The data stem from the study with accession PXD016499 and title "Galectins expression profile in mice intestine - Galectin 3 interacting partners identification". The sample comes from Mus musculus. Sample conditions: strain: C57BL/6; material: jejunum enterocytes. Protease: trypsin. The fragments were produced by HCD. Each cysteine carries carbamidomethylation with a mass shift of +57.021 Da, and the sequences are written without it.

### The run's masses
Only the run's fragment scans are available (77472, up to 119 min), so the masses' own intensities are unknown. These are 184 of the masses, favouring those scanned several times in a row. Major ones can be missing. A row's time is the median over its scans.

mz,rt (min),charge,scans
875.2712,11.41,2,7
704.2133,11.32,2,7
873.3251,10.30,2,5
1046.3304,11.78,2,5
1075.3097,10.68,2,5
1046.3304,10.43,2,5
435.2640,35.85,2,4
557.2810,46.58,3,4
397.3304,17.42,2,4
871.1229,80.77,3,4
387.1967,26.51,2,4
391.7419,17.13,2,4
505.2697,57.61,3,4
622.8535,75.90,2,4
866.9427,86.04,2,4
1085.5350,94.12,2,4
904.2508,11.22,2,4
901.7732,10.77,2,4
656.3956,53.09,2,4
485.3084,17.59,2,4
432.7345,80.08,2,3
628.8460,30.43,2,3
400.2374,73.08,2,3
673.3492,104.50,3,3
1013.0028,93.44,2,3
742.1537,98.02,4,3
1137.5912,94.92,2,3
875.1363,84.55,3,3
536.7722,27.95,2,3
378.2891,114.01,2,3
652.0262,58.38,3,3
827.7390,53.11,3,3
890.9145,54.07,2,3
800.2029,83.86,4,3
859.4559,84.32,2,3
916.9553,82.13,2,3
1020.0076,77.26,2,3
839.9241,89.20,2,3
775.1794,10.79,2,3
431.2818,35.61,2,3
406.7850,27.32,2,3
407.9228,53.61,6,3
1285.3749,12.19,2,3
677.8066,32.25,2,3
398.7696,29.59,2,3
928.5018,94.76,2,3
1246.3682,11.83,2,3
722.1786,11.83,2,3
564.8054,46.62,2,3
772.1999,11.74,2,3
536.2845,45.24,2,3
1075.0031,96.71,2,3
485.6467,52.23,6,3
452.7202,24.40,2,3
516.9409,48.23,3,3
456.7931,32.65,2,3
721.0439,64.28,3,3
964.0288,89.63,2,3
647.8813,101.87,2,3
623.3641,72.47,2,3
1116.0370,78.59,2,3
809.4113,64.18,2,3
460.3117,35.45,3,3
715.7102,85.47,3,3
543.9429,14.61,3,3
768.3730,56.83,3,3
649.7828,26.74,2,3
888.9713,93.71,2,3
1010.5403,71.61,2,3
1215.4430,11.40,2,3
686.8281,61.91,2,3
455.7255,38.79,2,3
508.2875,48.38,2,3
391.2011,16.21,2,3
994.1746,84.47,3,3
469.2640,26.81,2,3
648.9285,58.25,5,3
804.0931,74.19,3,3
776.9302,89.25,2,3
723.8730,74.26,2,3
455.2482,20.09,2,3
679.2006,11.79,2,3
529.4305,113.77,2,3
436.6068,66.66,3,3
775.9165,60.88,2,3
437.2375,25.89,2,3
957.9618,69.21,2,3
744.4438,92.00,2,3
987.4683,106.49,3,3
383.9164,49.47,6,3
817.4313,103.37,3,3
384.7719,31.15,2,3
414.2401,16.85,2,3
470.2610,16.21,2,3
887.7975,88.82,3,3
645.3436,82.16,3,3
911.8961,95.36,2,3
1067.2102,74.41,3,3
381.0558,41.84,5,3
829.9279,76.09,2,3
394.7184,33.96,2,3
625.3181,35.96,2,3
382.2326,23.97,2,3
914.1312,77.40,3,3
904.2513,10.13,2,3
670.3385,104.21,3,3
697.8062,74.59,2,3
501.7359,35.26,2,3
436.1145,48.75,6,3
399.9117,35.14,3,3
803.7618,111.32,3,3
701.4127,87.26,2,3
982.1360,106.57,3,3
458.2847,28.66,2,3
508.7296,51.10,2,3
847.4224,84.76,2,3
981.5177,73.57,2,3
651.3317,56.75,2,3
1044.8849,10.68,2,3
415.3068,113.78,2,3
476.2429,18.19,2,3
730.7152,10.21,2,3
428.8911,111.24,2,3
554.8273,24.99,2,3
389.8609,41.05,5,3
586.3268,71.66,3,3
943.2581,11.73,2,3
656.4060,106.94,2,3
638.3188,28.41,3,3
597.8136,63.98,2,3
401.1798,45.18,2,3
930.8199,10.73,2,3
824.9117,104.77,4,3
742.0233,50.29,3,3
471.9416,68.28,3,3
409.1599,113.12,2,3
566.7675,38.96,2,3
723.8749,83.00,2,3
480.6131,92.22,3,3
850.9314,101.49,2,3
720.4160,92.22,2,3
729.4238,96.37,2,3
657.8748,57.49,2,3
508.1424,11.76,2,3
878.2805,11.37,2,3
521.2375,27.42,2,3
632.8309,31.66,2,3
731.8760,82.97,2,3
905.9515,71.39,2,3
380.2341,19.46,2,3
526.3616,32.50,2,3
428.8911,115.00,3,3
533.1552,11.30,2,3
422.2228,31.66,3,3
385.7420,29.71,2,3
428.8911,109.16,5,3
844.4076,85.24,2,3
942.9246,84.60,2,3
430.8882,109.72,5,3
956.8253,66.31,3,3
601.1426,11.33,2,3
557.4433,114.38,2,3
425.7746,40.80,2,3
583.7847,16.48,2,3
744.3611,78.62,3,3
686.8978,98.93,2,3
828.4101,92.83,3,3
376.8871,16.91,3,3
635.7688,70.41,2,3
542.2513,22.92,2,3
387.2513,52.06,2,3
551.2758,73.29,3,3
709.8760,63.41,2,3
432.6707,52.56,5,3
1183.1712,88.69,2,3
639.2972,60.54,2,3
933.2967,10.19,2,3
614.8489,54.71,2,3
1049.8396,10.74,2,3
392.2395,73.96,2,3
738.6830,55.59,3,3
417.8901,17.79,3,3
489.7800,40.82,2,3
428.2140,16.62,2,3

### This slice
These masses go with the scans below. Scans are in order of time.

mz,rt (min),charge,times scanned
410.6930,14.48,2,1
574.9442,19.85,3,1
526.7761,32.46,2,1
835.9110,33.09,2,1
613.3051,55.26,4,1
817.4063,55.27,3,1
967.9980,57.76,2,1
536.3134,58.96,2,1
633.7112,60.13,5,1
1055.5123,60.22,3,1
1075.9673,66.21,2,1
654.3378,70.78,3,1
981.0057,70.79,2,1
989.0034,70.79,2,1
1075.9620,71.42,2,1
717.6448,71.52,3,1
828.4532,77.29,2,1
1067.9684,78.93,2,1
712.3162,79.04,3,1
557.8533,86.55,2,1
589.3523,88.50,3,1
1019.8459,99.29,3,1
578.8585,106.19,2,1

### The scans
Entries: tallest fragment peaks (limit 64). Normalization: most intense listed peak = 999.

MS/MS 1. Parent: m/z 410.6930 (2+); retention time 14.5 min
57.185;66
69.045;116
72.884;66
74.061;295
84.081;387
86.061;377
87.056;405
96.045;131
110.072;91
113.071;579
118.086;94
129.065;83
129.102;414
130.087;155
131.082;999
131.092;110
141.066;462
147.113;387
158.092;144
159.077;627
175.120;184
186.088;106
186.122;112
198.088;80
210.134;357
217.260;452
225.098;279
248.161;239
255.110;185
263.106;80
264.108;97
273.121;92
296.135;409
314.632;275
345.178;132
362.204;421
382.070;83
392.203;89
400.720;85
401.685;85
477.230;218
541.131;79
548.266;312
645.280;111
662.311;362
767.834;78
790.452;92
Proposed peptide: GTNADNTK
Conf.: confident
Peaks accounted for: y1 at 147.113, y2 at 248.161, y3 at 362.204, y4 at 477.230, y5 at 548.266, y6 at 662.311, b2 at 159.077, b3 at 273.121, y1-H2O at 129.102, y1-NH3 at 130.087, y3-NH3 at 345.178, y6-NH3 at 645.280, b2-H2O at 141.066, b3-H2O at 255.110, a2 at 131.082, p-H2O(2+) at 401.685, NA-CO internal at 158.092, NA internal at 186.088, imm T at 74.061, imm K-NH3 at 84.081, imm N at 87.056

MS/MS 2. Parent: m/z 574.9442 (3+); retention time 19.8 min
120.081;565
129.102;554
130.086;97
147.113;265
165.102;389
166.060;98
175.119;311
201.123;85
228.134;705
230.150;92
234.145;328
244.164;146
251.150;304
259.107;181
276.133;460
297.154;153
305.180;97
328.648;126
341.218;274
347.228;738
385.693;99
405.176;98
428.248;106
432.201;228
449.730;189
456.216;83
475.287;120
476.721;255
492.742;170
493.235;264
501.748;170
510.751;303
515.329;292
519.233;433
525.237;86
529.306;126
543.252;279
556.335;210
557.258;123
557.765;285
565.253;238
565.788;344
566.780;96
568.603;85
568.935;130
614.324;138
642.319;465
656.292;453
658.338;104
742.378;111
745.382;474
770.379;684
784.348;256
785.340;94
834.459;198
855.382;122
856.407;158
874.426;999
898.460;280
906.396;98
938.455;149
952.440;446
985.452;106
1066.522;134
Proposed peptide: RPSDSVQPAQHSPCR at M+1
Conf.: confident
Peaks accounted for: y1 at 175.119, y3 at 432.201, y4 at 519.233, y5 at 656.292, y5(2+) at 328.648, y6 at 784.348, y7 at 855.382, y8 at 952.440, y8(2+) at 476.721, b4 at 456.216, b5 at 543.252, b6 at 642.319, b7 at 770.379, b7(2+) at 385.693, b9 at 938.455, b10 at 1066.522, b5-H2O at 525.237, a6 at 614.324, a7 at 742.378, p-H2O(3+) at 568.603, p-NH3(3+) at 568.935, QPA internal at 297.154

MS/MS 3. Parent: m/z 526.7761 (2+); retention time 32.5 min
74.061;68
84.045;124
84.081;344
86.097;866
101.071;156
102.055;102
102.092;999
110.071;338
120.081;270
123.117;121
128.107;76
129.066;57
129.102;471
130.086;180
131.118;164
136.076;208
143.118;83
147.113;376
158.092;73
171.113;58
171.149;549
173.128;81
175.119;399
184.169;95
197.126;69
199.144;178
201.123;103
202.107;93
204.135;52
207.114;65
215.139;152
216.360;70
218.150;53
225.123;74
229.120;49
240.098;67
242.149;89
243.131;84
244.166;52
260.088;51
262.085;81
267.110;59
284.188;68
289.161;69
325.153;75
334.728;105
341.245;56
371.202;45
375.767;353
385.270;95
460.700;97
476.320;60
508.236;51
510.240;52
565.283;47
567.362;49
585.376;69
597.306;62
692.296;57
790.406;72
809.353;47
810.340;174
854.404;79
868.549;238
Proposed peptide: VVEQGM(ox)FVK
Conf.: fairly confident
Peaks accounted for: y1 at 147.113, y5 at 597.306, y7 at 854.404, b2 at 199.144, y1-H2O at 129.102, y1-NH3 at 130.086, y7-CH4SO at 790.406, a2 at 171.149, imm E-H2O at 84.045, imm K-NH3 at 84.081, imm Q at 101.071, imm E at 102.055, imm F at 120.081

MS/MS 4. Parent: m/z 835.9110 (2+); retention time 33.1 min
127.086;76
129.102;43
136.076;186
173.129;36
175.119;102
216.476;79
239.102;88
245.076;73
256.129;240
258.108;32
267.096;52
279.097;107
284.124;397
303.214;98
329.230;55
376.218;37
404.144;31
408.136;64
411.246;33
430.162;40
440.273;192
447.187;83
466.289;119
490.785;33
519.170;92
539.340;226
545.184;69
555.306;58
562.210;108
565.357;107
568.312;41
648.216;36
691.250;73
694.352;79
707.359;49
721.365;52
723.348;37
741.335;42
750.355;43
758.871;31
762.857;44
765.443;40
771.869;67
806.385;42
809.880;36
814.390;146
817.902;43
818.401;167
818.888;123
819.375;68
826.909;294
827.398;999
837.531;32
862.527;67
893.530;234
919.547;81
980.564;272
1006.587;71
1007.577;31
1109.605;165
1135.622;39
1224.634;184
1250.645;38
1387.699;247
Proposed peptide: (+26)-QEYDESGPSIVHRK
Conf.: fairly confident
Peaks accounted for: y2 at 303.214, y3 at 440.273, y4 at 539.340, y8 at 893.530, y9 at 980.564, y9(2+) at 490.785, y10 at 1109.605, y10(2+) at 555.306, y11 at 1224.634, y12 at 1387.699, y12(2+) at 694.352, y13(2+) at 758.871, b2 at 284.124, b3 at 447.187, b4 at 562.210, b5 at 691.250, b13(2+) at 762.857, y1-H2O at 129.102, y13-NH3(2+) at 750.355, b2-NH3 at 267.096, b3-NH3 at 430.162, b4-NH3 at 545.184, a1 at 127.086, a2 at 256.129, p-H2O(2+) at 826.909, p-NH3(2+) at 827.398, DE internal at 245.076, YD internal at 279.097, imm Y at 136.076

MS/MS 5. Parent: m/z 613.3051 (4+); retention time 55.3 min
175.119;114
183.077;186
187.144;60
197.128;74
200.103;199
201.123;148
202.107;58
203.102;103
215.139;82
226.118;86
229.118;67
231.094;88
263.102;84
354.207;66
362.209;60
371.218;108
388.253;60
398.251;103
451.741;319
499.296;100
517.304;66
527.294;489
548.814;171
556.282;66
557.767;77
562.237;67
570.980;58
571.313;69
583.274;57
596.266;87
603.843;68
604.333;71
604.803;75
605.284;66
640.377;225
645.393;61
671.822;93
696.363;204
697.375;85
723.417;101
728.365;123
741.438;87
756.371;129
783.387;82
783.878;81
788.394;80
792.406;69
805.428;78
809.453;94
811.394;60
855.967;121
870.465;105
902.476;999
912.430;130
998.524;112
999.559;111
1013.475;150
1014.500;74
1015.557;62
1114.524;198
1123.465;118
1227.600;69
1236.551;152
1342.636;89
Proposed peptide: AQFDYDPQKDNLIPCKEAGLK
Conf.: fairly confident
Peaks accounted for: y4 at 388.253, y5 at 517.304, y6 at 645.393, y7 at 805.428, y8 at 902.476, y8(2+) at 451.741, y9 at 1015.557, y15(2+) at 855.967, y15(3+) at 570.980, b2 at 200.103, y5-H2O at 499.296, y7-NH3 at 788.394, y9-NH3 at 998.524, b2-NH3 at 183.077, PQKDNL internal at 696.363, y15(3+) isotope at 571.313
Probable co-eluting peptide: RIQEITEQLDITTSEYEKEK, 4+, precursor 614.07. Ions: b3 at 398.251, b4 at 527.294, b5 at 640.377, b7 at 870.465, y7 at 912.430, y8 at 1013.475, y9 at 1114.524, y11 at 1342.636

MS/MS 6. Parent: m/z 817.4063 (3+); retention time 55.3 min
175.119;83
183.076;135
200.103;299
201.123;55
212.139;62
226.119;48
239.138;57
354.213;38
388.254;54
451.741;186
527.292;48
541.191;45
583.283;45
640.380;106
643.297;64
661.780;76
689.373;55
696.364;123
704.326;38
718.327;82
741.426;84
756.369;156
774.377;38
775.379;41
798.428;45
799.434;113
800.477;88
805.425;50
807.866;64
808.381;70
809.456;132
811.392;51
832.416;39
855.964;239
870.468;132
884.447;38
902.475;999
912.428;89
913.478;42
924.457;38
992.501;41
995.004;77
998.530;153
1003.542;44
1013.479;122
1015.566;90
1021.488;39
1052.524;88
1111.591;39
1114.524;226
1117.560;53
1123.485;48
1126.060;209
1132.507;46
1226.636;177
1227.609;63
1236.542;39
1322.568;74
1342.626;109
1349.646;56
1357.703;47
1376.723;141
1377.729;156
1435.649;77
Same neutral mass as scan 5, in a different charge state and at about the same time. Recurring here: that scan's b2, y4, y7, y8, y8(2+), y9 and y15(2+).
Proposed peptide: AQFDYDPQKDNLIPCKEAGLK
Conf.: confident
Peaks accounted for: y4 at 388.254, y7 at 805.425, y8 at 902.475, y8(2+) at 451.741, y9 at 1015.566, y12 at 1357.703, y15(2+) at 855.964, y16(2+) at 913.478, y17(2+) at 995.004, y18(2+) at 1052.524, y19(2+) at 1126.060, b2 at 200.103, b11 at 1322.568, b11(2+) at 661.780, b12 at 1435.649, b12(2+) at 718.327, y9-NH3 at 998.530, y14-H2O(2+) at 798.428, b2-NH3 at 183.076, p-H2O(3+) at 811.392, PQ internal at 226.119, PQK internal at 354.213, FDYD internal at 541.191, PQKDN internal at 583.283, PQKDNL internal at 696.364

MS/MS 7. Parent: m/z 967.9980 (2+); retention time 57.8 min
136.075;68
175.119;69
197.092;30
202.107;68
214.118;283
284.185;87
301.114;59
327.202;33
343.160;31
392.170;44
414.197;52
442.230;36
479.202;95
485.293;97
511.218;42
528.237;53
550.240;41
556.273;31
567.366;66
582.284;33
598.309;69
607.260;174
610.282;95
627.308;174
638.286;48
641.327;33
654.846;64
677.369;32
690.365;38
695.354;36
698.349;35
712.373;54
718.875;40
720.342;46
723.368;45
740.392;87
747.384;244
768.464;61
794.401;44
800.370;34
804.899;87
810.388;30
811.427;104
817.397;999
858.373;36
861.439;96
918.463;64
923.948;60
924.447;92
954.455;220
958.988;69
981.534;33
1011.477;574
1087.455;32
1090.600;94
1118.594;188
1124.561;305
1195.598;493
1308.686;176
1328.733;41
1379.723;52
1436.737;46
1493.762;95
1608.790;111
Proposed peptide: VNIDGGAIALGHPLGASGCR
Conf.: confident
Peaks accounted for: y1 at 175.119, y3 at 392.170, y4 at 479.202, y5 at 550.240, y6 at 607.260, y7 at 720.342, y8 at 817.397, y9 at 954.455, y10 at 1011.477, y11 at 1124.561, y12 at 1195.598, y12(2+) at 598.309, y13 at 1308.686, y13(2+) at 654.846, y14 at 1379.723, y14(2+) at 690.365, y15 at 1436.737, y15(2+) at 718.875, y16 at 1493.762, y16(2+) at 747.384, y17 at 1608.790, y17(2+) at 804.899, y18(2+) at 861.439, y19(2+) at 918.463, b2 at 214.118, b3 at 327.202, b4 at 442.230, b6 at 556.273, b7 at 627.308, b8 at 740.392, b9 at 811.427, b11 at 981.534, b12 at 1118.594, b14 at 1328.733, y8-NH3 at 800.370, b2-NH3 at 197.092, b7-NH3 at 610.282, b8-NH3 at 723.368, b9-NH3 at 794.401, a12 at 1090.600, p-H2O(2+) at 958.988, DGGA internal at 301.114, NID internal at 343.160

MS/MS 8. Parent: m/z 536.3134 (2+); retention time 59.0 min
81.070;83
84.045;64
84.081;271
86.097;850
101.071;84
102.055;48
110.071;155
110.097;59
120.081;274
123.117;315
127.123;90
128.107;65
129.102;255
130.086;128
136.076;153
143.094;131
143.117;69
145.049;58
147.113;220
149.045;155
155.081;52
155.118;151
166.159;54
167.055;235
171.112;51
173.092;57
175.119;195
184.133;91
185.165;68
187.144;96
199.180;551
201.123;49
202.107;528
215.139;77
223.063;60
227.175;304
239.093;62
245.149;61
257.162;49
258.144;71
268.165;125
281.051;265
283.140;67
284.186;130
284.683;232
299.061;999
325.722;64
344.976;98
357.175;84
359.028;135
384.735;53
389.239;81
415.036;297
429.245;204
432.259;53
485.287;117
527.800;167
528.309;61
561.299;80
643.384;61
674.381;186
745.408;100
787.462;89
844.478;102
Proposed peptide: no reliable match

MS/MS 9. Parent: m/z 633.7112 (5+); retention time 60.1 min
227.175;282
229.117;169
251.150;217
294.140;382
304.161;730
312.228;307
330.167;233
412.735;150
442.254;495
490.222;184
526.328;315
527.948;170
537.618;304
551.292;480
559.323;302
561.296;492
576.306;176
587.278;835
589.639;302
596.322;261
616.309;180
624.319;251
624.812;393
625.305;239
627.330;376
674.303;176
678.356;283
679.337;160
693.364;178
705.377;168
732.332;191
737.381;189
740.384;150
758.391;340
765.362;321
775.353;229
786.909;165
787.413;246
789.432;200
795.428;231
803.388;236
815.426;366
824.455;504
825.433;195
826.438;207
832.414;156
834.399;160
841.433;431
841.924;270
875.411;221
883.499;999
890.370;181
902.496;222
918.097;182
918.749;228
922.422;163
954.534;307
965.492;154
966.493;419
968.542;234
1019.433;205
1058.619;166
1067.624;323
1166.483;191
Proposed peptide: LISVETDIVVDHYKEEKFEDTSPADER
Conf.: confident
Peaks accounted for: y2 at 304.161, y4 at 490.222, y5 at 587.278, y5(2+) at 294.140, y6 at 674.303, y7 at 775.353, y8 at 890.370, y9 at 1019.433, y10 at 1166.483, y15(2+) at 922.422, y18(3+) at 732.332, y19(3+) at 765.362, y23(3+) at 918.097, b2 at 227.175, b7 at 758.391, b16(3+) at 624.319, b7-H2O at 740.384, IVV internal at 312.228, VET internal at 330.167

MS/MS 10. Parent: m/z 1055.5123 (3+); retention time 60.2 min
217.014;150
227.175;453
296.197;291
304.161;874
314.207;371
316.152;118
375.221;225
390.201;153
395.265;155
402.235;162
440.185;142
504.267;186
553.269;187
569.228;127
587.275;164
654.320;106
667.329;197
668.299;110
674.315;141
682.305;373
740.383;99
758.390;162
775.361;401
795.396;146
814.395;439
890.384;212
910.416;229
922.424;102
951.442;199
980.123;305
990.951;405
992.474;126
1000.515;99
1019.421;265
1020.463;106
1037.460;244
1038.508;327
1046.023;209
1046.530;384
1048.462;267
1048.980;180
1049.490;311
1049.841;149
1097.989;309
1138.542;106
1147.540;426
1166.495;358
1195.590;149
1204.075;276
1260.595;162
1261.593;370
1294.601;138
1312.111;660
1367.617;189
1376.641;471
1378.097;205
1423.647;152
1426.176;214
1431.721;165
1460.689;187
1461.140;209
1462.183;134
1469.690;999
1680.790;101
The same neutral mass as scan 9, at another charge and at about the same time. Shared peaks include that scan's y2, y5, y6, y7, y8, y9, y10 and y15(2+).
Proposed peptide: LISVETDIVVDHYKEEKFEDTSPADER
Conf.: confident
Peaks accounted for: y2 at 304.161, y5 at 587.275, y6 at 674.315, y7 at 775.361, y8 at 890.384, y9 at 1019.421, y10 at 1166.495, y11 at 1294.601, y12 at 1423.647, y14 at 1680.790, y15(2+) at 922.424, y16(2+) at 990.951, y17(2+) at 1048.462, y18(2+) at 1097.989, y19(2+) at 1147.540, y20(2+) at 1204.075, y21(2+) at 1261.593, y22(2+) at 1312.111, y23(2+) at 1376.641, y24(2+) at 1426.176, y25(2+) at 1469.690, y25(3+) at 980.123, b2 at 227.175, b3 at 314.207, b7 at 758.390, b20(2+) at 1195.590, y19-H2O(2+) at 1138.542, y23-H2O(2+) at 1367.617, y25-H2O(2+) at 1460.689, b3-H2O at 296.197, b4-H2O at 395.265, b7-H2O at 740.383, p-H2O(3+) at 1049.490, p-NH3(3+) at 1049.841, SVE internal at 316.152

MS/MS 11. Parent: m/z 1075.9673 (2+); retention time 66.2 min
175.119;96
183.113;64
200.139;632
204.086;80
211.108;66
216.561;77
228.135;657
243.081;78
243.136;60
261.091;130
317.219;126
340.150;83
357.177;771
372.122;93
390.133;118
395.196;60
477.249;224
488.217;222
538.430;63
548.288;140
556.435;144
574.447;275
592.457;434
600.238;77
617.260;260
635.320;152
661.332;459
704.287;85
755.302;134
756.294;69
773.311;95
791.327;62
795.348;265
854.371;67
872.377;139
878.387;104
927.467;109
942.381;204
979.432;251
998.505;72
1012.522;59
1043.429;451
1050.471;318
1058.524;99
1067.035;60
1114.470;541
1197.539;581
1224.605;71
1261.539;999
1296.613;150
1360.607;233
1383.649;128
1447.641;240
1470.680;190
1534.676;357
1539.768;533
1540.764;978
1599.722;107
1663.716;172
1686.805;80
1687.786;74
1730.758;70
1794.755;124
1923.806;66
Proposed peptide: NIEMESSVFATM(ox)CSACGLK
Conf.: confident
Peaks accounted for: y3 at 317.219, y4 at 477.249, y5 at 548.288, y6 at 635.320, y7 at 795.348, y8 at 942.381, y9 at 1043.429, y10 at 1114.470, y11 at 1261.539, y12 at 1360.607, y13 at 1447.641, y14 at 1534.676, y15 at 1663.716, y16 at 1794.755, y17 at 1923.806, b2 at 228.135, b3 at 357.177, b4 at 488.217, b5 at 617.260, b6 at 704.287, b7 at 791.327, y8-CH4SO at 878.387, y9-CH4SO at 979.432, y10-CH4SO at 1050.471, y11-CH4SO at 1197.539, y12-CH4SO at 1296.613, y13-CH4SO at 1383.649, y14-CH4SO at 1470.680, y15-CH4SO at 1599.722, y16-CH4SO at 1730.758, b2-NH3 at 211.108, b3-NH3 at 340.150, b5-NH3 at 600.238, b7-H2O at 773.311, b8-H2O at 872.377, a2 at 200.139, EM-H2O internal at 243.081, IE internal at 243.136, EM internal at 261.091, EME-H2O internal at 372.122, EME internal at 390.133

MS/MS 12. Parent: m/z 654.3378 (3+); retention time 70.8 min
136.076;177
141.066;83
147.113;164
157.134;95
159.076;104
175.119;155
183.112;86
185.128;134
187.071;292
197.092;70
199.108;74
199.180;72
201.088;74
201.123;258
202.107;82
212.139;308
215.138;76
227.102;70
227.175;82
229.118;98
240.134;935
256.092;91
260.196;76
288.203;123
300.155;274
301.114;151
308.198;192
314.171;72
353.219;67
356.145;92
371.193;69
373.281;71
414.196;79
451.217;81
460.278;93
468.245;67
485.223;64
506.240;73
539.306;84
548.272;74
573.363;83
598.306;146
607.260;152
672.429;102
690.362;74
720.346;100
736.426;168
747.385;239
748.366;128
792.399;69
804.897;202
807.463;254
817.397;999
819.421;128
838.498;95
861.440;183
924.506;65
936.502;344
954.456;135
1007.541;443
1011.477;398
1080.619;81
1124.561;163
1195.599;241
Against scan 7, this peptide measures about 26.01 Da heavier. Recurring here: scan 7's y10, y11, y12, y12(2+), y14(2+), y16(2+), y17(2+) and y18(2+). Shifted by that mass: scan 7's b2 to 240.134, b3 to 353.219, b4 to 468.245, b11 to 1007.541.
Proposed peptide: (+26)-VNIDGGAIALGHPLGASGCR
Conf.: leaning
Peaks accounted for: y1 at 175.119, y6 at 607.260, y7 at 720.346, y8 at 817.397, y9 at 954.456, y10 at 1011.477, y10(2+) at 506.240, y11 at 1124.561, y12 at 1195.599, y12(2+) at 598.306, y14(2+) at 690.362, y16(2+) at 747.385, y17(2+) at 804.897, y18(2+) at 861.440, b2 at 240.134, b3 at 353.219, b4 at 468.245, b11 at 1007.541, b4-NH3 at 451.217, a2 at 212.139, AS-H2O internal at 141.066, AI-CO internal at 157.134, AS internal at 159.076, AI internal at 185.128, ID-CO internal at 201.123, ID internal at 229.118, DGGA internal at 301.114

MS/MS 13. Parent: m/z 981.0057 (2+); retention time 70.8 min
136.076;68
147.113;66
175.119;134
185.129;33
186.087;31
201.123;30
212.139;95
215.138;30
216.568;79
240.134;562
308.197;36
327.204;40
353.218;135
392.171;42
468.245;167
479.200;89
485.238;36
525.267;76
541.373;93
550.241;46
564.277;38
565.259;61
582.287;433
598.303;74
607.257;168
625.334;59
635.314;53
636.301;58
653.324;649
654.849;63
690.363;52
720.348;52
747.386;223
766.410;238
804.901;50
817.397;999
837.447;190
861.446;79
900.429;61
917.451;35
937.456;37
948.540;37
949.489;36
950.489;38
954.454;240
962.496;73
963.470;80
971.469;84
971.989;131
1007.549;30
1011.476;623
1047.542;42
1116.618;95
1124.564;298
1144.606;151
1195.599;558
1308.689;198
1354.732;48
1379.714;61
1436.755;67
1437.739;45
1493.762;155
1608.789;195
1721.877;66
Against scan 7, this peptide measures about 26.02 Da heavier. The peaks in common include scan 7's y14, y14(2+), y15, y16, y16(2+), y17, y17(2+) and y18(2+). Shifted by that mass: that scan's b2 to 240.134, b3 to 353.218, b4 to 468.245, b6 to 582.287, b7 to 653.324.
Proposed peptide: (+26)-VNIDGGAIALGHPLGASGCR
Conf.: leaning
Peaks accounted for: y1 at 175.119, y3 at 392.171, y4 at 479.200, y5 at 550.241, y6 at 607.257, y7 at 720.348, y8 at 817.397, y9 at 954.454, y10 at 1011.476, y11 at 1124.564, y12 at 1195.599, y12(2+) at 598.303, y13 at 1308.689, y13(2+) at 654.849, y14 at 1379.714, y14(2+) at 690.363, y15 at 1436.755, y16 at 1493.762, y16(2+) at 747.386, y17 at 1608.789, y17(2+) at 804.901, y18 at 1721.877, y18(2+) at 861.446, b2 at 240.134, b3 at 353.218, b4 at 468.245, b5 at 525.267, b6 at 582.287, b7 at 653.324, b8 at 766.410, b9 at 837.447, b11 at 1007.549, b12 at 1144.606, b14 at 1354.732, b6-H2O at 564.277, b6-NH3 at 565.259, b7-H2O at 635.314, b7-NH3 at 636.301, a2 at 212.139, a7 at 625.334, a12 at 1116.618, p-H2O(2+) at 971.989, AI internal at 185.129, GGA internal at 186.087

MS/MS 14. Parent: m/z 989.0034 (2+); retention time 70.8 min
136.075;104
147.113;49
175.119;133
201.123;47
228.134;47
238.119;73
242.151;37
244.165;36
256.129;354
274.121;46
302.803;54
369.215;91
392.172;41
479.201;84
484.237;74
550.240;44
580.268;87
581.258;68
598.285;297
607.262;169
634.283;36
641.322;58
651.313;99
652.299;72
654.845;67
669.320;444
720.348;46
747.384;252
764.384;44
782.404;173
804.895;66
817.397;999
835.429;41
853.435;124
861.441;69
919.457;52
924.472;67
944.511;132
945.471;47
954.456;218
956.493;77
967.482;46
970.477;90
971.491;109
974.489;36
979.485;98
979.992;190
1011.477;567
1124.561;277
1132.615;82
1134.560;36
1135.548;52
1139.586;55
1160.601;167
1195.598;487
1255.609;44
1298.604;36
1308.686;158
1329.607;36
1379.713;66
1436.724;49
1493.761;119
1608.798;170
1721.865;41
Proposed peptide: (ac)-VNIDGGAIALGHPLGASGCR
Conf.: doubtful
Peaks accounted for: y1 at 175.119, y3 at 392.172, y4 at 479.201, y5 at 550.240, y6 at 607.262, y7 at 720.348, y8 at 817.397, y9 at 954.456, y10 at 1011.477, y11 at 1124.561, y12 at 1195.598, y13 at 1308.686, y13(2+) at 654.845, y14 at 1379.713, y15 at 1436.724, y16 at 1493.761, y16(2+) at 747.384, y17 at 1608.798, y17(2+) at 804.895, y18 at 1721.865, y18(2+) at 861.441, b2 at 256.129, b3 at 369.215, b4 at 484.237, b6 at 598.285, b7 at 669.320, b8 at 782.404, b9 at 853.435, b12 at 1160.601, b2-H2O at 238.119, b6-H2O at 580.268, b6-NH3 at 581.258, b7-H2O at 651.313, b7-NH3 at 652.299, b8-H2O at 764.384, b9-H2O at 835.429, a2 at 228.134, a7 at 641.322, a12 at 1132.615, p-H2O(2+) at 979.992, GAI internal at 242.151

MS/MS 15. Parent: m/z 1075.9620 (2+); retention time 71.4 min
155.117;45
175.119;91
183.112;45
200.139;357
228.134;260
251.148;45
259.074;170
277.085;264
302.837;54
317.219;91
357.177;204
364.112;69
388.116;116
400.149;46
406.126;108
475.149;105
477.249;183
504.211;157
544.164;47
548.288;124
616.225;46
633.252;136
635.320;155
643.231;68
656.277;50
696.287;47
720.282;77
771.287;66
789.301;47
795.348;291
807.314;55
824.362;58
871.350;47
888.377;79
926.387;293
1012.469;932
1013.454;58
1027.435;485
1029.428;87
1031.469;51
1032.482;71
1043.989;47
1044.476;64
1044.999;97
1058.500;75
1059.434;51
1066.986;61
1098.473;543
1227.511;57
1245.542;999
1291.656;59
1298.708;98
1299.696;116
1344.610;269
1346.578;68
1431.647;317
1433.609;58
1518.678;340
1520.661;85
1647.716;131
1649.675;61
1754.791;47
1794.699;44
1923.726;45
Same precursor as scan 11, but 5 min later. A modification may sit on another residue here, which would move the fragments between the two sites. Shared peaks include scan 11's b2, b3, y3, y4, y5, y6 and y7.
Proposed peptide: NIEM(ox)ESSVFATMCSACGLK
Conf.: confident
Peaks accounted for: y3 at 317.219, y4 at 477.249, y5 at 548.288, y6 at 635.320, y7 at 795.348, y8 at 926.387, y9 at 1027.435, y10 at 1098.473, y11 at 1245.542, y12 at 1344.610, y13 at 1431.647, y14 at 1518.678, y15 at 1647.716, y15(2+) at 824.362, b2 at 228.134, b3 at 357.177, b4 at 504.211, b5 at 633.252, b6 at 720.282, b7 at 807.314, b5-NH3 at 616.225, b7-H2O at 789.301, b8-H2O at 888.377, a2 at 200.139, EM(ox)-H2O internal at 259.074, EM(ox) internal at 277.085, EM(ox)E-H2O internal at 388.116, EM(ox)E internal at 406.126

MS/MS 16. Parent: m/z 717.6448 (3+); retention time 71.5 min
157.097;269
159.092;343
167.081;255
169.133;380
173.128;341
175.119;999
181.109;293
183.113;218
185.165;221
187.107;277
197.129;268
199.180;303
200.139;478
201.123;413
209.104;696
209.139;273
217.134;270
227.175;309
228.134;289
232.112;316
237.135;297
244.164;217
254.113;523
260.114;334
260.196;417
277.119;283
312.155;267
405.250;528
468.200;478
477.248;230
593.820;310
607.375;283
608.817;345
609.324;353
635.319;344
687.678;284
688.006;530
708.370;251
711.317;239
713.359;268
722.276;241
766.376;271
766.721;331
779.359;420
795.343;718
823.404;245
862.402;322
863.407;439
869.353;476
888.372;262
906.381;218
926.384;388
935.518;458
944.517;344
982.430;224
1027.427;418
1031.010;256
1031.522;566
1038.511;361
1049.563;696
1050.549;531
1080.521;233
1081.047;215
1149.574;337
The same neutral mass as scan 15, in a different charge state and at about the same time. The peaks in common include that scan's b2, y4, y6, y7, y8 and y9.
Proposed peptide: NIEM(ox)ESSVFATMCSACGLK
Conf.: fairly confident
Peaks accounted for: y2 at 260.196, y4 at 477.248, y6 at 635.319, y7 at 795.343, y8 at 926.384, y9 at 1027.427, b2 at 228.134, b8 at 906.381, b8-H2O at 888.372, a2 at 200.139

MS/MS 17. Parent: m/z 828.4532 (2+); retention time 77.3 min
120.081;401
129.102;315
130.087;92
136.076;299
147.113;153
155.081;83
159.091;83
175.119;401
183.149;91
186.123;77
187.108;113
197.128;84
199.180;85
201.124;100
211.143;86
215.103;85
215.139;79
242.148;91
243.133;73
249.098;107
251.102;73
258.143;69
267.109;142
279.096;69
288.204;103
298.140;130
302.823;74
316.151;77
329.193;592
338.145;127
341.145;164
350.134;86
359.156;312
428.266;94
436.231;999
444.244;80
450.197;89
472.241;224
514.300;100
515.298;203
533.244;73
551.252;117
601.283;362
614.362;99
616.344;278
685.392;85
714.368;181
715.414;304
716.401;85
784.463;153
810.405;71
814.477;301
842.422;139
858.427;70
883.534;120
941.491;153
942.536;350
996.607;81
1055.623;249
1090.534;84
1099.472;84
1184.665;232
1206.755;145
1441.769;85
Proposed peptide: (+26)-TSSGLELQVVTSVPGR
Conf.: fairly confident
Peaks accounted for: y1 at 175.119, y3 at 329.193, y4 at 428.266, y5 at 515.298, y6 at 616.344, y7 at 715.414, y8 at 814.477, y9 at 942.536, y10 at 1055.623, y11 at 1184.665, b2 at 215.103, b4 at 359.156, b5 at 472.241, b6 at 601.283, b7 at 714.368, b8 at 842.422, b9 at 941.491, b4-H2O at 341.145, a2 at 187.108, a5 at 444.244, PG internal at 155.081, VP internal at 197.128, VT internal at 201.124, LE-CO internal at 215.139, LQ internal at 242.148, LE internal at 243.133, SGL internal at 258.143

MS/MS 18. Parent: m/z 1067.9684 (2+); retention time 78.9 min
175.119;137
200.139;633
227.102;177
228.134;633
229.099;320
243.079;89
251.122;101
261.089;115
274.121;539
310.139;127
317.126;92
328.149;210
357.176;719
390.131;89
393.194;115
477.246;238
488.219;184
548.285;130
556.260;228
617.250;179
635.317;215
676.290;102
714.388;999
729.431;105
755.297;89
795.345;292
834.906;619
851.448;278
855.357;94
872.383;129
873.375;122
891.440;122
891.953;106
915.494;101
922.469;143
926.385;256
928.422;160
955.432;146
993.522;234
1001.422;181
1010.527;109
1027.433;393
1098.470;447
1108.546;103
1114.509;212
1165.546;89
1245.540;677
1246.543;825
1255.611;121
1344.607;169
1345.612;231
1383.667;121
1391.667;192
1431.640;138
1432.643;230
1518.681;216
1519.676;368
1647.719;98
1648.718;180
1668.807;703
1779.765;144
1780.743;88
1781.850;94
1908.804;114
Relative to scan 15, this peptide measures about 15.99 Da lighter. The peaks in common include that scan's y8, y9, y10, y11, y12, y13, y14 and y15. Moved by the same mass: scan 15's b4 to 488.219.
Proposed peptide: NIEMESSVFATMCSACGLK
Conf.: confident
Peaks accounted for: y4 at 477.246, y5 at 548.285, y6 at 635.317, y7 at 795.345, y8 at 926.385, y9 at 1027.433, y10 at 1098.470, y11 at 1245.540, y12 at 1344.607, y13 at 1431.640, y14 at 1518.681, y15 at 1647.719, b2 at 228.134, b3 at 357.176, b4 at 488.219, b8-H2O at 872.383, a2 at 200.139, EME internal at 390.131, y11 isotope at 1246.543, y12 isotope at 1345.612, y13 isotope at 1432.643, y14 isotope at 1519.676, y15 isotope at 1648.718

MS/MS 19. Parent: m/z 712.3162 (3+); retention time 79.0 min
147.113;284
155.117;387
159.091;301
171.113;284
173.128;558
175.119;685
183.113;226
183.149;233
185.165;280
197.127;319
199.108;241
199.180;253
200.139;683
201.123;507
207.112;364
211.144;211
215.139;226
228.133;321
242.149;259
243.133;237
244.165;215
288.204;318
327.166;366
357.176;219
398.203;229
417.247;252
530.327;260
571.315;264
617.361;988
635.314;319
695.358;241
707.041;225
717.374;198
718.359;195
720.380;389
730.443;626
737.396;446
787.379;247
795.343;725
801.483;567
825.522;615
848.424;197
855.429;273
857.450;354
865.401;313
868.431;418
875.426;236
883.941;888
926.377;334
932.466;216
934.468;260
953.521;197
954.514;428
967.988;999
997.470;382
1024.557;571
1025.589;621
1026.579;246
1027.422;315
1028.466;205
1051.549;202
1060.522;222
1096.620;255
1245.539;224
The same neutral mass as scan 18, in a different charge state and at about the same time. Recurring here: that scan's b2, b3, y6, y7, y8, y9 and y11.
Proposed peptide: NIEMESSVFATMCSACGLK
Conf.: fairly confident
Peaks accounted for: y1 at 147.113, y6 at 635.314, y7 at 795.343, y8 at 926.377, y9 at 1027.422, y11 at 1245.539, b2 at 228.133, b3 at 357.176, a2 at 200.139

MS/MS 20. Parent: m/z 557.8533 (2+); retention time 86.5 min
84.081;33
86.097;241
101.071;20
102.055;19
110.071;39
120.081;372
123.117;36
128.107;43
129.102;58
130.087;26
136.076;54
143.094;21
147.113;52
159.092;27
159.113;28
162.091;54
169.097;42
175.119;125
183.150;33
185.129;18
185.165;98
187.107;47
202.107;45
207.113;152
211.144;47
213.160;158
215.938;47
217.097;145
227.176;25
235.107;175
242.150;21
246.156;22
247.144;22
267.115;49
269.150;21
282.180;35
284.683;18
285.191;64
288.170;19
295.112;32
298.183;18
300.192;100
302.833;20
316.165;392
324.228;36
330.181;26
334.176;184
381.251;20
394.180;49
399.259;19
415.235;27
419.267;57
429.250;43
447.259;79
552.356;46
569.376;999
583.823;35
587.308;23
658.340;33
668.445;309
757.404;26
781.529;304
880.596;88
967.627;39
Proposed peptide: FSVLVPLLAR
Conf.: confident
Peaks accounted for: y1 at 175.119, y2 at 246.156, y5 at 569.376, y5(2+) at 285.191, y6 at 668.445, y7 at 781.529, y8 at 880.596, y9 at 967.627, b2 at 235.107, b3 at 334.176, b4 at 447.259, b2-H2O at 217.097, b3-H2O at 316.165, b4-H2O at 429.250, a2 at 207.113, a4 at 419.267, SV-CO internal at 159.113, SV-H2O internal at 169.097, PL-CO internal at 183.150, LA internal at 185.129, VL-CO internal at 185.165, SV internal at 187.107, PL internal at 211.144, VL internal at 213.160, LL internal at 227.176, SVL-H2O internal at 282.180, SVL internal at 300.192, PLL internal at 324.228, SVLV internal at 399.259, imm L/I at 86.097, imm F at 120.081

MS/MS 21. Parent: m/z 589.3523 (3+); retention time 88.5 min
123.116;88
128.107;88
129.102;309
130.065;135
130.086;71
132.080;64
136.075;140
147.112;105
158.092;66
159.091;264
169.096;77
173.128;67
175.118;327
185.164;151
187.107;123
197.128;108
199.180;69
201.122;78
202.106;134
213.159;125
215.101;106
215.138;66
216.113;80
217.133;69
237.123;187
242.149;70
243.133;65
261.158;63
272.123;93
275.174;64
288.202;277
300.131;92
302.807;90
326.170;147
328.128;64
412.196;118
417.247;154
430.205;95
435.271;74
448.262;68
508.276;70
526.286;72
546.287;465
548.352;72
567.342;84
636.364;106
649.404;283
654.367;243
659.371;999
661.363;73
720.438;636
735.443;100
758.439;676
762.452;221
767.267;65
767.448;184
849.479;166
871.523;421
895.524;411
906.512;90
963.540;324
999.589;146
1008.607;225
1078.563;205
Proposed peptide: KLPVESIQIVLEELR
Conf.: confident
Peaks accounted for: y1 at 175.118, y2 at 288.202, y3 at 417.247, y4 at 546.287, y5 at 659.371, y6 at 758.439, y7 at 871.523, y8 at 999.589, b5 at 567.342, b8 at 895.524, b8(2+) at 448.262, b9 at 1008.607, y1-NH3 at 158.092, b5-H2O(2+) at 275.174, b6-H2O at 636.364, SI-CO internal at 173.128, IV-CO internal at 185.164, PV internal at 197.128, SI internal at 201.122, IV internal at 213.159, LE-CO internal at 215.138, IQ internal at 242.149, LE internal at 243.133, PVE internal at 326.170, PVESI internal at 526.286

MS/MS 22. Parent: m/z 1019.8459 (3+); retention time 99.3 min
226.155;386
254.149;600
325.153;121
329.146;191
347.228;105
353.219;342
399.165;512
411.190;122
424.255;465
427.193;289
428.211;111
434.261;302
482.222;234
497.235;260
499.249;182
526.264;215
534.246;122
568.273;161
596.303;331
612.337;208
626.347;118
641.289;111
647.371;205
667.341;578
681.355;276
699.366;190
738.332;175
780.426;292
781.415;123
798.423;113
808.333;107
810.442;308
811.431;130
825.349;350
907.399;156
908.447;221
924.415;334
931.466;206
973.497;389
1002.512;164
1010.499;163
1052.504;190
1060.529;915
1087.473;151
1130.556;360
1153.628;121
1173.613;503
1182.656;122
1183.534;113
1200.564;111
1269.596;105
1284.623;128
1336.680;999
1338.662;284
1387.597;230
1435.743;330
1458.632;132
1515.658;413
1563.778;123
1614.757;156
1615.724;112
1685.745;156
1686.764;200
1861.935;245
Proposed peptide: QAEVALSVPWDPSNQVYLSYYNVSSLK
Conf.: confident
Peaks accounted for: y3 at 347.228, y4 at 434.261, y6 at 647.371, y7 at 810.442, y8 at 973.497, y9 at 1060.529, y10 at 1173.613, y11 at 1336.680, y12 at 1435.743, y13 at 1563.778, y16 at 1861.935, y16(2+) at 931.466, y19(2+) at 1130.556, b3 at 329.146, b4 at 428.211, b5 at 499.249, b6 at 612.337, b7 at 699.366, b8 at 798.423, b4-NH3 at 411.190, b5-NH3 at 482.222, b7-H2O at 681.355, b8-H2O at 780.426, b8-NH3 at 781.415, PWD internal at 399.165, PSNQ internal at 427.193, PSNQV internal at 526.264

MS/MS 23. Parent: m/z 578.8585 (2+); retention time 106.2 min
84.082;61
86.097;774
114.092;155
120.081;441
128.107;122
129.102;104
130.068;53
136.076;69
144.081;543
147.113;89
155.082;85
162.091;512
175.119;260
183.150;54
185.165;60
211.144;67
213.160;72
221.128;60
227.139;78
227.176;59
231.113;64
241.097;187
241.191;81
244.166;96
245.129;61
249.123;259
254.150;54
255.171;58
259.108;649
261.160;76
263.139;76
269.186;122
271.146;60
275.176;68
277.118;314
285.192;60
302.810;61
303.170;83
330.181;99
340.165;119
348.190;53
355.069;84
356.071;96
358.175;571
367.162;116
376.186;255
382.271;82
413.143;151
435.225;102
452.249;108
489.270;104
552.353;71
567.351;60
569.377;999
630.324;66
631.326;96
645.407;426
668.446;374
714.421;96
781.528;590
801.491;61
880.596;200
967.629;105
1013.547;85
Compared with scan 20, the neutral mass is about 42.01 Da heavier. Recurring here: that scan's y1, y5, y5(2+), y6, y7, y8 and y9. Shifted by that mass: scan 20's b2 to 277.118, b3 to 376.186, b4 to 489.270.
Proposed peptide: (ac)-FSVLVPLLAR
Conf.: fairly confident
Peaks accounted for: y1 at 175.119, y5 at 569.377, y5(2+) at 285.192, y6 at 668.446, y7 at 781.528, y8 at 880.596, y9 at 967.629, b2 at 277.118, b3 at 376.186, b4 at 489.270, y5-NH3 at 552.353, b2-H2O at 259.108, b3-H2O at 358.175, a1 at 162.091, a2 at 249.123, a3 at 348.190, PL-CO internal at 183.150, VL-CO internal at 185.165, PL internal at 211.144, VL internal at 213.160, LL internal at 227.176, imm L/I at 86.097, imm F at 120.081

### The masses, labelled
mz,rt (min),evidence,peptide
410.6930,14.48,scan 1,GTNADNTK
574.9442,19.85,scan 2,RPSDSVQPAQHSPCR at M+1
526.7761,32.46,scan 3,VVEQGM(ox)FVK
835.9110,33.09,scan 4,(+26)-QEYDESGPSIVHRK
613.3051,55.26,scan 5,AQFDYDPQKDNLIPCKEAGLK
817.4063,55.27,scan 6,AQFDYDPQKDNLIPCKEAGLK
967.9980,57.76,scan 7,VNIDGGAIALGHPLGASGCR
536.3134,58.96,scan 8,not assigned
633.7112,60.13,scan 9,LISVETDIVVDHYKEEKFEDTSPADER
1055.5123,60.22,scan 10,LISVETDIVVDHYKEEKFEDTSPADER
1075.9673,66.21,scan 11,NIEMESSVFATM(ox)CSACGLK
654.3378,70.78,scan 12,(+26)-VNIDGGAIALGHPLGASGCR (uncertain)
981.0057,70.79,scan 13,(+26)-VNIDGGAIALGHPLGASGCR (uncertain)
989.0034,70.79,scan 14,(ac)-VNIDGGAIALGHPLGASGCR (only a guess)
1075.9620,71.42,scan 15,NIEM(ox)ESSVFATMCSACGLK
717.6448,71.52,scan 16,NIEM(ox)ESSVFATMCSACGLK
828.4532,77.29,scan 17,(+26)-TSSGLELQVVTSVPGR
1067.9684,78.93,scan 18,NIEMESSVFATMCSACGLK
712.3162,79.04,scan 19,NIEMESSVFATMCSACGLK
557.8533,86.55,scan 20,FSVLVPLLAR
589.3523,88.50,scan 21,KLPVESIQIVLEELR
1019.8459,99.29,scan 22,QAEVALSVPWDPSNQVYLSYYNVSSLK
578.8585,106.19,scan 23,(ac)-FSVLVPLLAR